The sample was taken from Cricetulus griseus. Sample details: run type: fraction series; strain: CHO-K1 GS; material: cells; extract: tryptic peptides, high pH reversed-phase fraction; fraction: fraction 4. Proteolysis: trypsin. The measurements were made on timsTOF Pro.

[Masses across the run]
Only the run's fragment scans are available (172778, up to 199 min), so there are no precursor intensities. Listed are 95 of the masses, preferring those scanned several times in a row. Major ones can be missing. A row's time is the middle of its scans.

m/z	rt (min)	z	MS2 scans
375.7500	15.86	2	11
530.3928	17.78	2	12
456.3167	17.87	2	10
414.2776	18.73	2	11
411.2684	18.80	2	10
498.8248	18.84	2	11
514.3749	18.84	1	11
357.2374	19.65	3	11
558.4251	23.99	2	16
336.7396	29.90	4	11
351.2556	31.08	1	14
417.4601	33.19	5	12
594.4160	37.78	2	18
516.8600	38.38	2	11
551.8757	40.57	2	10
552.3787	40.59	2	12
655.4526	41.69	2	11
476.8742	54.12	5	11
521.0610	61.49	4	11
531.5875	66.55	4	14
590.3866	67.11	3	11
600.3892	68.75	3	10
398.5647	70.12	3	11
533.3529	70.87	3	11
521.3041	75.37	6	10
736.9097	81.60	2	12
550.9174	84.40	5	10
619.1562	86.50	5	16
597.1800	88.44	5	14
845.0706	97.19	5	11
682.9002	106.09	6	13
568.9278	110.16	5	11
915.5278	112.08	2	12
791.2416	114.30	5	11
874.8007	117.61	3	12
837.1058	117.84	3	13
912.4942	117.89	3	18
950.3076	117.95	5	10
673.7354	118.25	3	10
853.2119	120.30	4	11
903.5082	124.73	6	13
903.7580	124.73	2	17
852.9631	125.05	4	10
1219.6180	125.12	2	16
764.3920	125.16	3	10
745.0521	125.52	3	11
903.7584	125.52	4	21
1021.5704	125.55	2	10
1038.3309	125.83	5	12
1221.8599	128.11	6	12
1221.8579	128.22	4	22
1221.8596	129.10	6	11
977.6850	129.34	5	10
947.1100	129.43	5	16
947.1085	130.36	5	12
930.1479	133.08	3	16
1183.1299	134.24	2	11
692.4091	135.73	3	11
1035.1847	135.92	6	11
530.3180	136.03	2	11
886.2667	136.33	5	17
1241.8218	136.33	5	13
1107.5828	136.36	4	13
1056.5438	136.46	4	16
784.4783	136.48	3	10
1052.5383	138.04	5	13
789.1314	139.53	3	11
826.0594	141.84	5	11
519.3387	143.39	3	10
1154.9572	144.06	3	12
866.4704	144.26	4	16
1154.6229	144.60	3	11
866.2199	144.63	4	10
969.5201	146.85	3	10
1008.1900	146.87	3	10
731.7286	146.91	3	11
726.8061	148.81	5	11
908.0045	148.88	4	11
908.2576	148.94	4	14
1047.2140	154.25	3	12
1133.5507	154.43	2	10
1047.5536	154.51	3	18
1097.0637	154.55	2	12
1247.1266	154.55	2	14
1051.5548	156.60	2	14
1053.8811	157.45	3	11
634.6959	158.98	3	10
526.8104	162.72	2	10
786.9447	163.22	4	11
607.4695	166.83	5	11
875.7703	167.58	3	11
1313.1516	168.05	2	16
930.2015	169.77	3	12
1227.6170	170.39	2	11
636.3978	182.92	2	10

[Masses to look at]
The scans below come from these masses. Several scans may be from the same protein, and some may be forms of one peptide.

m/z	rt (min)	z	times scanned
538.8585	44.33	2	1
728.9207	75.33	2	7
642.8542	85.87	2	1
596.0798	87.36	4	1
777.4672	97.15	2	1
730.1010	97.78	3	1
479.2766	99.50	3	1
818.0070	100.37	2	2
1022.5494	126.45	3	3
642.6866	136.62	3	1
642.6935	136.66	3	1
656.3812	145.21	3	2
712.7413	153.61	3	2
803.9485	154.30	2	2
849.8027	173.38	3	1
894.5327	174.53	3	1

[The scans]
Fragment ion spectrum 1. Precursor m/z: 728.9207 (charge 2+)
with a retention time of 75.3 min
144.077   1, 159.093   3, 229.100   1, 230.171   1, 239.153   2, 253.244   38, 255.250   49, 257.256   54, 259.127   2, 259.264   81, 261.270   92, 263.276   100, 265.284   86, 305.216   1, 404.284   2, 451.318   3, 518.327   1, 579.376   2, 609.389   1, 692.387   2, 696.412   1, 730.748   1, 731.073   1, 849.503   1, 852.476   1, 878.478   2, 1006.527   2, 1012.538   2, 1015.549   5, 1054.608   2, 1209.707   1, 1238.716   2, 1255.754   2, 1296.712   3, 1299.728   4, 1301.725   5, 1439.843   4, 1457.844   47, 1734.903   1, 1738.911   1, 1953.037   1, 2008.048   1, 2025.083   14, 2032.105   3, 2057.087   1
Assignments:
* 451.318 = y1
* 579.376 = y2
* 852.476 = y4
* 404.284 = b1
* 518.327 = b2
* 692.387 = b4
* 878.478 = b5
* 1006.527 = b6
* 159.093 = imm. W
* 305.216 = intact tag
Proposed peptides:
1. [TMTpro]-VNSSWQK[TMTpro] | highly likely

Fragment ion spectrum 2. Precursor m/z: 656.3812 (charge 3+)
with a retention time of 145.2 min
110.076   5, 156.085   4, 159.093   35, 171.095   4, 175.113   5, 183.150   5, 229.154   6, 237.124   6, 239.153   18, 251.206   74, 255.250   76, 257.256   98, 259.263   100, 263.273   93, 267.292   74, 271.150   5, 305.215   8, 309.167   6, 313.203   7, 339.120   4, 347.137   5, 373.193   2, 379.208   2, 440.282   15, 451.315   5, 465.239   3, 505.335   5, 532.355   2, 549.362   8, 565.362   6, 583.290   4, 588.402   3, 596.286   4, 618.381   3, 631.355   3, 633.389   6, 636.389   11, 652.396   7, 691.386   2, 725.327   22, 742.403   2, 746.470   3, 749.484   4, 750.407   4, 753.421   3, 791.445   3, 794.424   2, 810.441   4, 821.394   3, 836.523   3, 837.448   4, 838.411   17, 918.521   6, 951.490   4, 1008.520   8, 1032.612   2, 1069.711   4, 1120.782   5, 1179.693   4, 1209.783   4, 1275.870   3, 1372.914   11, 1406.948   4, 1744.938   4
Assignments:
* 451.315 = y1
* 565.362 = y2
* 636.389 = y3
* 749.484 = y4
* 465.239 = b1
* 596.286 = b2
* 725.327 = b3
* 838.411 = b4
* 951.490 = b5
* 1008.520 = b6
* 305.215 = intact tag
Proposed peptides:
1. [TMTpro]-C[Carbamidomethyl]MELIGLPLANK[TMTpro] | highly likely

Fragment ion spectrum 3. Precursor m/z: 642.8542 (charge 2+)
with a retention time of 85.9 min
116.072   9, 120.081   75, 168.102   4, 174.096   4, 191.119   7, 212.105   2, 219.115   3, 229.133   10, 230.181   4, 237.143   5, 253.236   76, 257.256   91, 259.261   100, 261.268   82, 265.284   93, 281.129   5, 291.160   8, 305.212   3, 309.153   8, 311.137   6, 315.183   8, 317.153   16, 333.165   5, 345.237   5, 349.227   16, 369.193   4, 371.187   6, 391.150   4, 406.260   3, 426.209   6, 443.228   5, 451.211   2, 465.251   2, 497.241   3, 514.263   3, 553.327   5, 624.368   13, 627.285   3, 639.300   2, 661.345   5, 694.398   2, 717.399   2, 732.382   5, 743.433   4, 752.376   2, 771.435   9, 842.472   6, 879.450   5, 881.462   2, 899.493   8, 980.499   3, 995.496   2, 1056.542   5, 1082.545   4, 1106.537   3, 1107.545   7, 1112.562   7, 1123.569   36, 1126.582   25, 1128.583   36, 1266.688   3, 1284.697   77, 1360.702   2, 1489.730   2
Assignments:
* 443.228 = y4
* 514.263 = y5
* 661.345 = y6
* 732.382 = y7
* 879.450 = y8
* 406.260 = b1
* 553.327 = b2
* 624.368 = b3
* 771.435 = b4
* 842.472 = b5
* 899.493 = b6
* 369.193 = y3-NH3
* 426.209 = y4-NH3
* 497.241 = y5-NH3
* 1284.697 = precursor
* 120.081 = imm. F
* 305.212 = intact tag
Proposed peptides:
1. [TMTpro]-TFAFAGPNR | almost certain

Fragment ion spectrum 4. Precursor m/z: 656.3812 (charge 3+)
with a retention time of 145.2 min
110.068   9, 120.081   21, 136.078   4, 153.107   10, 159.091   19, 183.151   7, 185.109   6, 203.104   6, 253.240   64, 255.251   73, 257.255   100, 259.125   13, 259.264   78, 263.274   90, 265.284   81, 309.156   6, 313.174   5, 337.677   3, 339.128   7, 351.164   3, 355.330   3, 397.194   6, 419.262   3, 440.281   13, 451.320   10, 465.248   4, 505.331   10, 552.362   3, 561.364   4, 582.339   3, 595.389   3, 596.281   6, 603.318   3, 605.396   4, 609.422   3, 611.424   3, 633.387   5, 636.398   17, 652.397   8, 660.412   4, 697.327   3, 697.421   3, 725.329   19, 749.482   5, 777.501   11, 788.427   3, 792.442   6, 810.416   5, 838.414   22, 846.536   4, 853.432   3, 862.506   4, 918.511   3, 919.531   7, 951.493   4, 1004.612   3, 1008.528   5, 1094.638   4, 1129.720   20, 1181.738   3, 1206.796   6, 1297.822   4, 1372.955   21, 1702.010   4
The same precursor as scan 2 and at about the same time. The peaks in common include that scan's b2, b3, b4, b5, b6, y1, y3 and y4.
Assignments:
* 451.320 = y1
* 636.398 = y3
* 749.482 = y4
* 846.536 = y5
* 1129.720 = y8
* 465.248 = b1
* 596.281 = b2
* 725.329 = b3
* 838.414 = b4
* 951.493 = b5
* 1008.528 = b6
* 697.327 = a3
* 810.416 = a4
Proposed peptides:
1. [TMTpro]-C[Carbamidomethyl]MELIGLPLANK[TMTpro] | highly likely

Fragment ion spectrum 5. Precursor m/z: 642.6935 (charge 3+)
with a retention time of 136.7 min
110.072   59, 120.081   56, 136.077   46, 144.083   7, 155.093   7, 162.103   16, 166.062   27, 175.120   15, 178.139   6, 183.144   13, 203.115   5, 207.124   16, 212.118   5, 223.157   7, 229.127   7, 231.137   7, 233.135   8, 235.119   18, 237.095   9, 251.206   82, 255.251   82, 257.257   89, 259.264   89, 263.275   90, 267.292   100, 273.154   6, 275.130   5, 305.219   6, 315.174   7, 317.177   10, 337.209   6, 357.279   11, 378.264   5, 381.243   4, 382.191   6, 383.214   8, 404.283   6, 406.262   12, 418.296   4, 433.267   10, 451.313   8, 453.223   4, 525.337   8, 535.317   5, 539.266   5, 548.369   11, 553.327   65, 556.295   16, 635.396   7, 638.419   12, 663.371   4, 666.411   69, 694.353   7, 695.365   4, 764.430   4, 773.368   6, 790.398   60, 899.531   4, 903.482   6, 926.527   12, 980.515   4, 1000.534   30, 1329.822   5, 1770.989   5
Assignments:
* 175.120 = y1
* 556.295 = y4
* 790.398 = y6
* 903.482 = y7
* 1000.534 = y8
* 406.262 = b1
* 553.327 = b2
* 666.411 = b3
* 926.527 = b5
* 539.266 = y4-NH3
* 773.368 = y6-NH3
* 535.317 = b2-H2O
* 378.264 = a1
* 525.337 = a2
* 638.419 = a3
* 453.223 = internal PHFA
* 110.072 = imm. H
* 120.081 = imm. F
* 136.077 = imm. Y
Proposed peptides:
1. [TMTpro]-TFIPYPLPHFAYR | almost certain

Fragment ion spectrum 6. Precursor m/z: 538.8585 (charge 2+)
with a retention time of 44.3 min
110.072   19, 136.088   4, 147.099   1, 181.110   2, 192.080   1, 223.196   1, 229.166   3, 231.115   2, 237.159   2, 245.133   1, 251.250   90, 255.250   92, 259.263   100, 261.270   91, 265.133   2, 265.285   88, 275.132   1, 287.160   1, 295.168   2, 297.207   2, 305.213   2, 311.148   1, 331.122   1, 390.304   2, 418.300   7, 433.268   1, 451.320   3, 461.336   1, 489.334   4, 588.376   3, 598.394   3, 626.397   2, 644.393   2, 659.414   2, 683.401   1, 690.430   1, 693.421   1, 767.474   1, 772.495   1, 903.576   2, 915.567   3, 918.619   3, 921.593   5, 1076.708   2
Assignments: no assignments
Proposed peptides: unidentified

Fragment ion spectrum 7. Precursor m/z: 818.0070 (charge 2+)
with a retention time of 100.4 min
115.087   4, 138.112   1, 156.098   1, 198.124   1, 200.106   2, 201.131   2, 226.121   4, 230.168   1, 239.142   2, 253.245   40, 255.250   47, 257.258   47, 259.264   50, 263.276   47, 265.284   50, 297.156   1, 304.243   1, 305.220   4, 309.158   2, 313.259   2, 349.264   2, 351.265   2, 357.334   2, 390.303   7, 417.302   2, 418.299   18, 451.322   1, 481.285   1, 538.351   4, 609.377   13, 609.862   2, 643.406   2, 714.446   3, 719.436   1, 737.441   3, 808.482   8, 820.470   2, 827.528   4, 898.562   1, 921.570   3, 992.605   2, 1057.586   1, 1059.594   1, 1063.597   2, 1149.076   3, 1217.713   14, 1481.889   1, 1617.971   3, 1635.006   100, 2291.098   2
Assignments:
* 451.322 = y1
* 538.351 = y2
* 609.377 = y3
* 737.441 = y4
* 808.482 = y5
* 921.570 = y6
* 992.605 = y7
* 1217.713 = y9
* 418.299 = b1
* 643.406 = b3
* 714.446 = b4
* 827.528 = b5
* 898.562 = b6
* 719.436 = y4-H2O
* 390.303 = a1
* 1635.006 = precursor
Proposed peptides:
1. [TMTpro]-IPQAIAQASK[TMTpro] | almost certain

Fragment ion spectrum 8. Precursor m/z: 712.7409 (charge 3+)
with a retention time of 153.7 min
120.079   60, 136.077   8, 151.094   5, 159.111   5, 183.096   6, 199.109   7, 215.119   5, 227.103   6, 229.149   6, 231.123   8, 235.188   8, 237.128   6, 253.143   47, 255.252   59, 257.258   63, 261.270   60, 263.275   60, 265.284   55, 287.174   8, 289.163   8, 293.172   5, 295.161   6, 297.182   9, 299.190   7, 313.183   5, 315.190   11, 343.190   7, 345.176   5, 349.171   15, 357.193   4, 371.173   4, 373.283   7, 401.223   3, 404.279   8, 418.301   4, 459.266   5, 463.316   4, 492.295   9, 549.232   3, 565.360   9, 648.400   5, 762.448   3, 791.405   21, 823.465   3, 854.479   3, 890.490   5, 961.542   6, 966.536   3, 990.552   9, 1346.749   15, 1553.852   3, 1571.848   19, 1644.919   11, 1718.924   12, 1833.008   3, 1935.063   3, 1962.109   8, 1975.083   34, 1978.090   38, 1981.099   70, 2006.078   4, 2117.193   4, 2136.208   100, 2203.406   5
Assignments:
* 492.295 = y4
* 791.405 = y7
* 1571.848 = y14
* 1718.924 = y15
* 418.301 = b1
* 565.360 = b2
* 1644.919 = b12
* 1962.109 = b15
* 295.161 = y5-H2O 2+
* 1553.852 = y14-H2O
* 2136.208 = precursor
* 120.079 = imm. F
Proposed peptides:
1. [TMTpro]-LFPEATIIRPSDIFGR | highly likely

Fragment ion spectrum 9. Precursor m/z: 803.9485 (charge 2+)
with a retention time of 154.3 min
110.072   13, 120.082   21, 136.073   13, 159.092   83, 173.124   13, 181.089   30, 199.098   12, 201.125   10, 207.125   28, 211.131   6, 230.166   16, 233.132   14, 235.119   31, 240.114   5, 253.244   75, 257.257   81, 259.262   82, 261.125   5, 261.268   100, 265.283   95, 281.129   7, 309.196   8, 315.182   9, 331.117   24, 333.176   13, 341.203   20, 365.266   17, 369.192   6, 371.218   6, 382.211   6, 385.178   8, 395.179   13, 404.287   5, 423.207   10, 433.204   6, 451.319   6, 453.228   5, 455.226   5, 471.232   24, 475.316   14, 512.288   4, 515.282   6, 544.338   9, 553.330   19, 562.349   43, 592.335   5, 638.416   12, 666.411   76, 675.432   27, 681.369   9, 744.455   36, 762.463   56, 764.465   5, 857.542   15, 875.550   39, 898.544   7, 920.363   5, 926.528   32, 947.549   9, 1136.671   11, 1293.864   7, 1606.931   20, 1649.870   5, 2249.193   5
Assignments:
* 471.232 = y4
* 681.369 = y6
* 553.330 = b2
* 666.411 = b3
* 926.528 = b5
* 1136.671 = b7
* 638.416 = a3
* 110.072 = imm. H
* 120.082 = imm. F
* 136.073 = imm. Y
Proposed peptides:
1. [TMTpro]-TFIPYPLPHFA | about even

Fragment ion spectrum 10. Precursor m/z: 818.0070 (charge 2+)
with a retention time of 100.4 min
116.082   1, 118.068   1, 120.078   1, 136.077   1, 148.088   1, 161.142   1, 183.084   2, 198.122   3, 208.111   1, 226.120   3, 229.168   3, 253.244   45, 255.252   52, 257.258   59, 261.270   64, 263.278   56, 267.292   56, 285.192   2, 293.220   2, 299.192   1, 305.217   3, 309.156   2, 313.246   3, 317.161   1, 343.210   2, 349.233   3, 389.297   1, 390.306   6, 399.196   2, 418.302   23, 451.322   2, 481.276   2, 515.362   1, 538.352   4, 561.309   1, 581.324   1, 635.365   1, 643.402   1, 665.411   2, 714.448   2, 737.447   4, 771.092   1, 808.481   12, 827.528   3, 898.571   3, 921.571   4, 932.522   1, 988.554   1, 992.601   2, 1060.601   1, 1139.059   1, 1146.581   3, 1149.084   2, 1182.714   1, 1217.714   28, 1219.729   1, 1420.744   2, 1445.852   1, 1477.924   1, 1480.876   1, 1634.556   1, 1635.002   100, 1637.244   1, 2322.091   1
The same precursor as scan 7 and at about the same time. Recurring here: scan 7's b6, y1, y2, y4, y5, y6, y7 and y9.
Assignments:
* 451.322 = y1
* 538.352 = y2
* 737.447 = y4
* 808.481 = y5
* 921.571 = y6
* 992.601 = y7
* 1217.714 = y9
* 418.302 = b1
* 643.402 = b3
* 714.448 = b4
* 827.528 = b5
* 898.571 = b6
* 390.306 = a1
* 1635.002 = precursor
* 305.217 = intact tag
Proposed peptides:
1. [TMTpro]-IPQAIAQASK[TMTpro] | almost certain

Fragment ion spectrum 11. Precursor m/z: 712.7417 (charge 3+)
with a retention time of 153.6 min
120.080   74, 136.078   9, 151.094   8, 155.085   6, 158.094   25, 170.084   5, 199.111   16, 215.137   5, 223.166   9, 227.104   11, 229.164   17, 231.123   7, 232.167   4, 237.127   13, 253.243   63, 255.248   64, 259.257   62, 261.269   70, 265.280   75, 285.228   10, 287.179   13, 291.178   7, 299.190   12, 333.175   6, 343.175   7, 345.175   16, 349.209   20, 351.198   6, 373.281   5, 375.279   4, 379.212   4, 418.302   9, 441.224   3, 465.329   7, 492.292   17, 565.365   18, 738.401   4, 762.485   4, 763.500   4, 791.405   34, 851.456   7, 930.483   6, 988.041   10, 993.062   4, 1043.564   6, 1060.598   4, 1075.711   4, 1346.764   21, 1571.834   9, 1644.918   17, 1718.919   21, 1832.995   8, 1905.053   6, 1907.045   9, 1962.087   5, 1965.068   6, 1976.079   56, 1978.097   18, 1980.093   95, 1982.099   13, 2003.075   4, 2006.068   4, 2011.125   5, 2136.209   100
The same precursor as scan 8 and at about the same time. Recurring here: that scan's b1, b2, b12, b15, y4, y7, y14 and y15.
Assignments:
* 379.212 = y3
* 492.292 = y4
* 791.405 = y7
* 1060.598 = y9
* 1571.834 = y14
* 1718.919 = y15
* 418.302 = b1
* 565.365 = b2
* 1644.918 = b12
* 1905.053 = b14
* 1962.087 = b15
* 158.094 = y1-NH3
* 930.483 = y8-NH3
* 1043.564 = y9-NH3
* 851.456 = y15-NH3 2+
* 2136.209 = precursor
* 120.080 = imm. F
Proposed peptides:
1. [TMTpro]-LFPEATIIRPSDIFGR | almost certain

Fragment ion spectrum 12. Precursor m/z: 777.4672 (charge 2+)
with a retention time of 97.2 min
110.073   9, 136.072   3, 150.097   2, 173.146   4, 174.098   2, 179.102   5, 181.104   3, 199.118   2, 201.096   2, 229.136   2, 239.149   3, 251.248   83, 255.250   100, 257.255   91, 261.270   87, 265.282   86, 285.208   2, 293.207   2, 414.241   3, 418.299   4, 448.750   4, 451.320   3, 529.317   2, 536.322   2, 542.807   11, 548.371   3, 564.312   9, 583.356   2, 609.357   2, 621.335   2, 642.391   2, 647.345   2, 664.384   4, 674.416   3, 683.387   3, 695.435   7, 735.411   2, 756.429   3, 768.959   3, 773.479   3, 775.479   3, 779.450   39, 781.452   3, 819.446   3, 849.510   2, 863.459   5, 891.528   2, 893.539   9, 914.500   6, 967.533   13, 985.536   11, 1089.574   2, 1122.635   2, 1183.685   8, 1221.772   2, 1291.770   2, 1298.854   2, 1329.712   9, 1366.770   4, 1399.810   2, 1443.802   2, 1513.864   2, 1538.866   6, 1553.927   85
Assignments:
* 451.320 = y1
* 781.452 = y4
* 418.299 = b1
* 674.416 = b3
* 773.479 = b4
* 768.959 = precursor-NH3 2+
* 1553.927 = precursor
Proposed peptides:
1. [TMTpro]-LQQVMQAK[TMTpro] | highly likely

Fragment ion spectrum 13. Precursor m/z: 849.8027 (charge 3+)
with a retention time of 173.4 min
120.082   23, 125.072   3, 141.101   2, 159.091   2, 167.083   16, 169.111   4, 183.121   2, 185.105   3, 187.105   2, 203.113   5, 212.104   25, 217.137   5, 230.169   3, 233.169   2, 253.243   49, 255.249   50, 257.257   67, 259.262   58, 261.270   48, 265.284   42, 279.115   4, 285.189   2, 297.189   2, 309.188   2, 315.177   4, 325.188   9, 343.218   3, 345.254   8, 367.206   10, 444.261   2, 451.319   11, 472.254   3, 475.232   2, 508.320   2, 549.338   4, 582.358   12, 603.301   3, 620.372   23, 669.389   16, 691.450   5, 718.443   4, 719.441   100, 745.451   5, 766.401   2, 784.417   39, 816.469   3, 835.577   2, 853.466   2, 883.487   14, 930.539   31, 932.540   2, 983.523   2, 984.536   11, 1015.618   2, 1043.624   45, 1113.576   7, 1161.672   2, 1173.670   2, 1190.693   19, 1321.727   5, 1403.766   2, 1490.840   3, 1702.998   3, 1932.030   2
Assignments:
* 451.319 = y1
* 582.358 = y2
* 669.389 = y3
* 784.417 = y4
* 883.487 = y5
* 984.536 = y6
* 1113.576 = y7
* 549.338 = b2
* 620.372 = b3
* 719.441 = b4
* 930.539 = b6
* 1043.624 = b7
* 1190.693 = b8
* 1321.727 = b9
* 766.401 = y4-H2O
* 1173.670 = b8-NH3
* 691.450 = a4
* 212.104 = internal PN
* 279.115 = internal FM
* 325.188 = internal PNL
* 472.254 = internal PNLF
* 120.082 = imm. F
Proposed peptides:
1. [TMTpro]-LMAVPNLFMLETVDSMK[TMTpro] | almost certain

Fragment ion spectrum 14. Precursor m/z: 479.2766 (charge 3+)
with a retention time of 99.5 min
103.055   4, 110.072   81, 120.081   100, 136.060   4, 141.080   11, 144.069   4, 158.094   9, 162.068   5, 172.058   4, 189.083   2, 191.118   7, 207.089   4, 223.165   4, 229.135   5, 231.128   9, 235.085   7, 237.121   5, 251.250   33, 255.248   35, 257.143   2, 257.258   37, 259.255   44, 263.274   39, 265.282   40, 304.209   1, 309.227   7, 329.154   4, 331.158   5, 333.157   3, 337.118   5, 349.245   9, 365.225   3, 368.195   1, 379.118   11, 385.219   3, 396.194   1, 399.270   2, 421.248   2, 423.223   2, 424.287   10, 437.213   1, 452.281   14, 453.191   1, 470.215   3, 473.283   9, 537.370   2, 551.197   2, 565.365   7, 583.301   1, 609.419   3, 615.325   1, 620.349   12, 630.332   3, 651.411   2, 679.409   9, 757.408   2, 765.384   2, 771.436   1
Assignments:
* 473.283 = y4
* 620.349 = y5
* 757.408 = y6
* 452.281 = b1
* 565.365 = b2
* 679.409 = b3
* 158.094 = y1-NH3
* 385.219 = y3-NH3
* 424.287 = a1
* 537.370 = a2
* 651.411 = a3
* 333.157 = internal FAN
* 470.215 = internal NHFA
* 110.072 = imm. H
* 120.081 = imm. F
Proposed peptides:
1. [TMTpro]-FLNHFANIR | highly likely

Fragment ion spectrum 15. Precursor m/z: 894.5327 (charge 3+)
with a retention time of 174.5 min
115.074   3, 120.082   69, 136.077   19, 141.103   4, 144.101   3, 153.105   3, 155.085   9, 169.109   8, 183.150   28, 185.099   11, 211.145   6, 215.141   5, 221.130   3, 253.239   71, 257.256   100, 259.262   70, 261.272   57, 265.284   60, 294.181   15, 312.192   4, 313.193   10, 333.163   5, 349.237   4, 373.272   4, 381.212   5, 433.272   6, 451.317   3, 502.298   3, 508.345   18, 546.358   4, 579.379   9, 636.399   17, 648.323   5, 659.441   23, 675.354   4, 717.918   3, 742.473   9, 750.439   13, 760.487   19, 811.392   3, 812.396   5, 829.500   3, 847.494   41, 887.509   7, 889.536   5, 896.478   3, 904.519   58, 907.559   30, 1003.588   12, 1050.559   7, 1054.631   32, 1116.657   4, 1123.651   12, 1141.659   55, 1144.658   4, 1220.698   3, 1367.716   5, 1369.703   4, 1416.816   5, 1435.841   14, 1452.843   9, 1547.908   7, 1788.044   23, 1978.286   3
Assignments:
* 451.317 = y1
* 508.345 = y2
* 579.379 = y3
* 636.399 = y4
* 750.439 = y5
* 847.494 = y6
* 904.519 = y7
* 1003.588 = y8
* 502.298 = y8 2+
* 1116.657 = y9
* 433.272 = b1
* 546.358 = b2
* 659.441 = b3
* 760.487 = b4
* 907.559 = b5
* 1054.631 = b6
* 1141.659 = b7
* 1452.843 = b10
* 742.473 = b4-H2O
* 889.536 = b5-H2O
* 1123.651 = b7-H2O
* 1220.698 = b8-H2O
* 1547.908 = b11-H2O
* 183.150 = internal PL-CO
* 211.145 = internal PL
* 215.141 = internal IT
* 294.181 = internal PLT-H2O
* 312.192 = internal PLT
* 120.082 = imm. F
Proposed peptides:
1. [TMTpro]-QIITFFSPLTILVGPNGAGK[TMTpro] | almost certain

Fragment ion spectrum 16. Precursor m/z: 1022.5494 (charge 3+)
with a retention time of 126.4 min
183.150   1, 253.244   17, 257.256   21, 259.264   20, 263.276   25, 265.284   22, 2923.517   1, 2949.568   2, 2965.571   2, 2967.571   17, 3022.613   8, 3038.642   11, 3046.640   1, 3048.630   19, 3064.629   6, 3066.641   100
Assignments: no assignments
Proposed peptides: no peptide assigned

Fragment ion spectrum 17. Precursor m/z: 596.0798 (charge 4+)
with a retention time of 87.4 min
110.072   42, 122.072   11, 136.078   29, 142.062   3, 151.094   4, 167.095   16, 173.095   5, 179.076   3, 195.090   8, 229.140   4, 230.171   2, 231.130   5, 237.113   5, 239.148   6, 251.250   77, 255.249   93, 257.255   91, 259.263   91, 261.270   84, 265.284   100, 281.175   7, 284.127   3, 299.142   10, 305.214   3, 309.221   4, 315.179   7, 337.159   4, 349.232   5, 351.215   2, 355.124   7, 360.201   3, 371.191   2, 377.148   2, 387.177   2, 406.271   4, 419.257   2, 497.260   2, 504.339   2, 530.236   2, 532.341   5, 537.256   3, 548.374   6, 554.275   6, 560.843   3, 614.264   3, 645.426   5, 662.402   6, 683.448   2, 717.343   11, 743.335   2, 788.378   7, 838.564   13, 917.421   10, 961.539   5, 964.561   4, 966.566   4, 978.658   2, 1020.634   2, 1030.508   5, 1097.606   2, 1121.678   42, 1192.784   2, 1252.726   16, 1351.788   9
Assignments:
* 360.201 = y3
* 497.260 = y4
* 554.275 = y5
* 717.343 = y6
* 788.378 = y7
* 917.421 = y8
* 1030.508 = y9
* 838.564 = b2
* 1121.678 = b5
* 1252.726 = b6
* 1351.788 = b7
* 537.256 = y5-NH3
* 110.072 = imm. H
* 136.078 = imm. Y
* 305.214 = intact tag
Proposed peptides:
1. [TMTpro]-TK[TMTpro]PADMVIEAYGHGQR | almost certain

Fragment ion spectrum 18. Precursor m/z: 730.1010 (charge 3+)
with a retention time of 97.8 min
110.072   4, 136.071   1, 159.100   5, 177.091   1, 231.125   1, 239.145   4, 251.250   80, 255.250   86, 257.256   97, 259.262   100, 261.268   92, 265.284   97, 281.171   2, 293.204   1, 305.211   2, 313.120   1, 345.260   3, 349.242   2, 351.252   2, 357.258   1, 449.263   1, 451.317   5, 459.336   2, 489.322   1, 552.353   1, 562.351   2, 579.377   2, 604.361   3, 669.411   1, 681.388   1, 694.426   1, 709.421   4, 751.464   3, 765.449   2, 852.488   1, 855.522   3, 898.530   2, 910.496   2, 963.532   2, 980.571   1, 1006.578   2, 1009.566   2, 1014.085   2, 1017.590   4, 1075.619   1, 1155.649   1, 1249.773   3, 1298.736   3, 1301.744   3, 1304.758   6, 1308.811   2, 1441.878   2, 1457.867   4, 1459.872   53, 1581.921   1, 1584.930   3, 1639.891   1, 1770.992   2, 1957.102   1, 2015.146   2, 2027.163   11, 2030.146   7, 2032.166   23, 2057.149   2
Against scan 1, this peptide measures about 731.45 Da heavier. The peaks in common include that scan's y1, y2 and y4. Shifted by that mass: scan 1's b2 to 1249.773 (b6 here).
Assignments:
* 451.317 = y1
* 579.377 = y2
* 765.449 = y3
* 852.488 = y4
* 1584.930 = y8
* 1770.992 = y10
* 604.361 = b3
* 1249.773 = b6
* 562.351 = y2-NH3
* 305.211 = intact tag
Proposed peptides:
1. [TMTpro]-LADK[TMTpro]VNSSWQK[TMTpro] | highly likely

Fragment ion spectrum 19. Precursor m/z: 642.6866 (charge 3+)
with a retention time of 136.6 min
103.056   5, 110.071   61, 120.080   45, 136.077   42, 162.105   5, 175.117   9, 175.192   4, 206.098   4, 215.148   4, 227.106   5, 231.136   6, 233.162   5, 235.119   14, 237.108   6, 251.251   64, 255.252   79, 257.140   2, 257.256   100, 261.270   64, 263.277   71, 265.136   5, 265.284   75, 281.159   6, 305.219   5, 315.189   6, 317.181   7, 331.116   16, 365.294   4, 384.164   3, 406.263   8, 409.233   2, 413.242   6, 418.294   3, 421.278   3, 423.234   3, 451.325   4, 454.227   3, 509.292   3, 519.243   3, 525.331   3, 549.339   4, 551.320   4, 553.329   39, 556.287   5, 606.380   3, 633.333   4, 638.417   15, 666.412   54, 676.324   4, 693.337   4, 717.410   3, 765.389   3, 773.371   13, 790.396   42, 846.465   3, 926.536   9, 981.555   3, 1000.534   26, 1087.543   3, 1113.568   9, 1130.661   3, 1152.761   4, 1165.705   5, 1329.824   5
Same precursor as scan 5 and at about the same time. Shared peaks include that scan's b1, b2, b3, b5, y1, y4, y6 and y8.
Assignments:
* 175.117 = y1
* 556.287 = y4
* 693.337 = y5
* 790.396 = y6
* 1000.534 = y8
* 406.263 = b1
* 553.329 = b2
* 666.412 = b3
* 926.536 = b5
* 676.324 = y5-NH3
* 773.371 = y6-NH3
* 525.331 = a2
* 638.417 = a3
* 110.071 = imm. H
* 120.080 = imm. F
* 136.077 = imm. Y
Proposed peptides:
1. [TMTpro]-TFIPYPLPHFAYR | almost certain

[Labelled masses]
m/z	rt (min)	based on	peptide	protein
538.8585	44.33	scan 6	no label	-
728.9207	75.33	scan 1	[TMTpro]-VNSSWQK[TMTpro]	PROSC
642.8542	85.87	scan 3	[TMTpro]-TFAFAGPNR	Ndufa9
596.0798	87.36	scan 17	[TMTpro]-TK[TMTpro]PADMVIEAYGHGQR	PROSC
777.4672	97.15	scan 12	[TMTpro]-LQQVMQAK[TMTpro]	Pbrm1
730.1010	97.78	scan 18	[TMTpro]-LADK[TMTpro]VNSSWQK[TMTpro]	PROSC
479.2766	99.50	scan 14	[TMTpro]-FLNHFANIR	Ndufa9
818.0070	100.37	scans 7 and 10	[TMTpro]-IPQAIAQASK[TMTpro]	Ndufa9
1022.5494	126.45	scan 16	no label	-
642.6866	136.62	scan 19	[TMTpro]-TFIPYPLPHFAYR	Ndufa9
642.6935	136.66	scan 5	[TMTpro]-TFIPYPLPHFAYR	Ndufa9
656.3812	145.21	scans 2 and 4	[TMTpro]-C[Carbamidomethyl]MELIGLPLANK[TMTpro]	Rabenosyn, RAB effector (A0A8C2QKE6)
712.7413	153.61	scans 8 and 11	[TMTpro]-LFPEATIIRPSDIFGR	Ndufa9
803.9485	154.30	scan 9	[TMTpro]-TFIPYPLPHFA (only a guess)	Ndufa9, if the peptide is right
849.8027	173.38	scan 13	[TMTpro]-LMAVPNLFMLETVDSMK[TMTpro]	PROSC
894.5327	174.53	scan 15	[TMTpro]-QIITFFSPLTILVGPNGAGK[TMTpro]	Rad50

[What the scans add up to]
- Scans 1, 13, 17 and 18: 4 peptides of Pyridoxal phosphate homeostasis protein (PROSC, A0A8C2MKE9). These scans cover residues 79-94 and 136-163 of its 306 residues.
- Scans 3, 5, 7, 8, 10, 11, 14 and 19: 5 peptides of NADH dehydrogenase [ubiquinone] 1 alpha subcomplex subunit 9, mitochondrial (Ndufa9, G3GUK6). These scans cover residues 148-157, 194-209, 213-221, 262-270 and 287-299 of its 377 residues. Scan 9 may belong here too.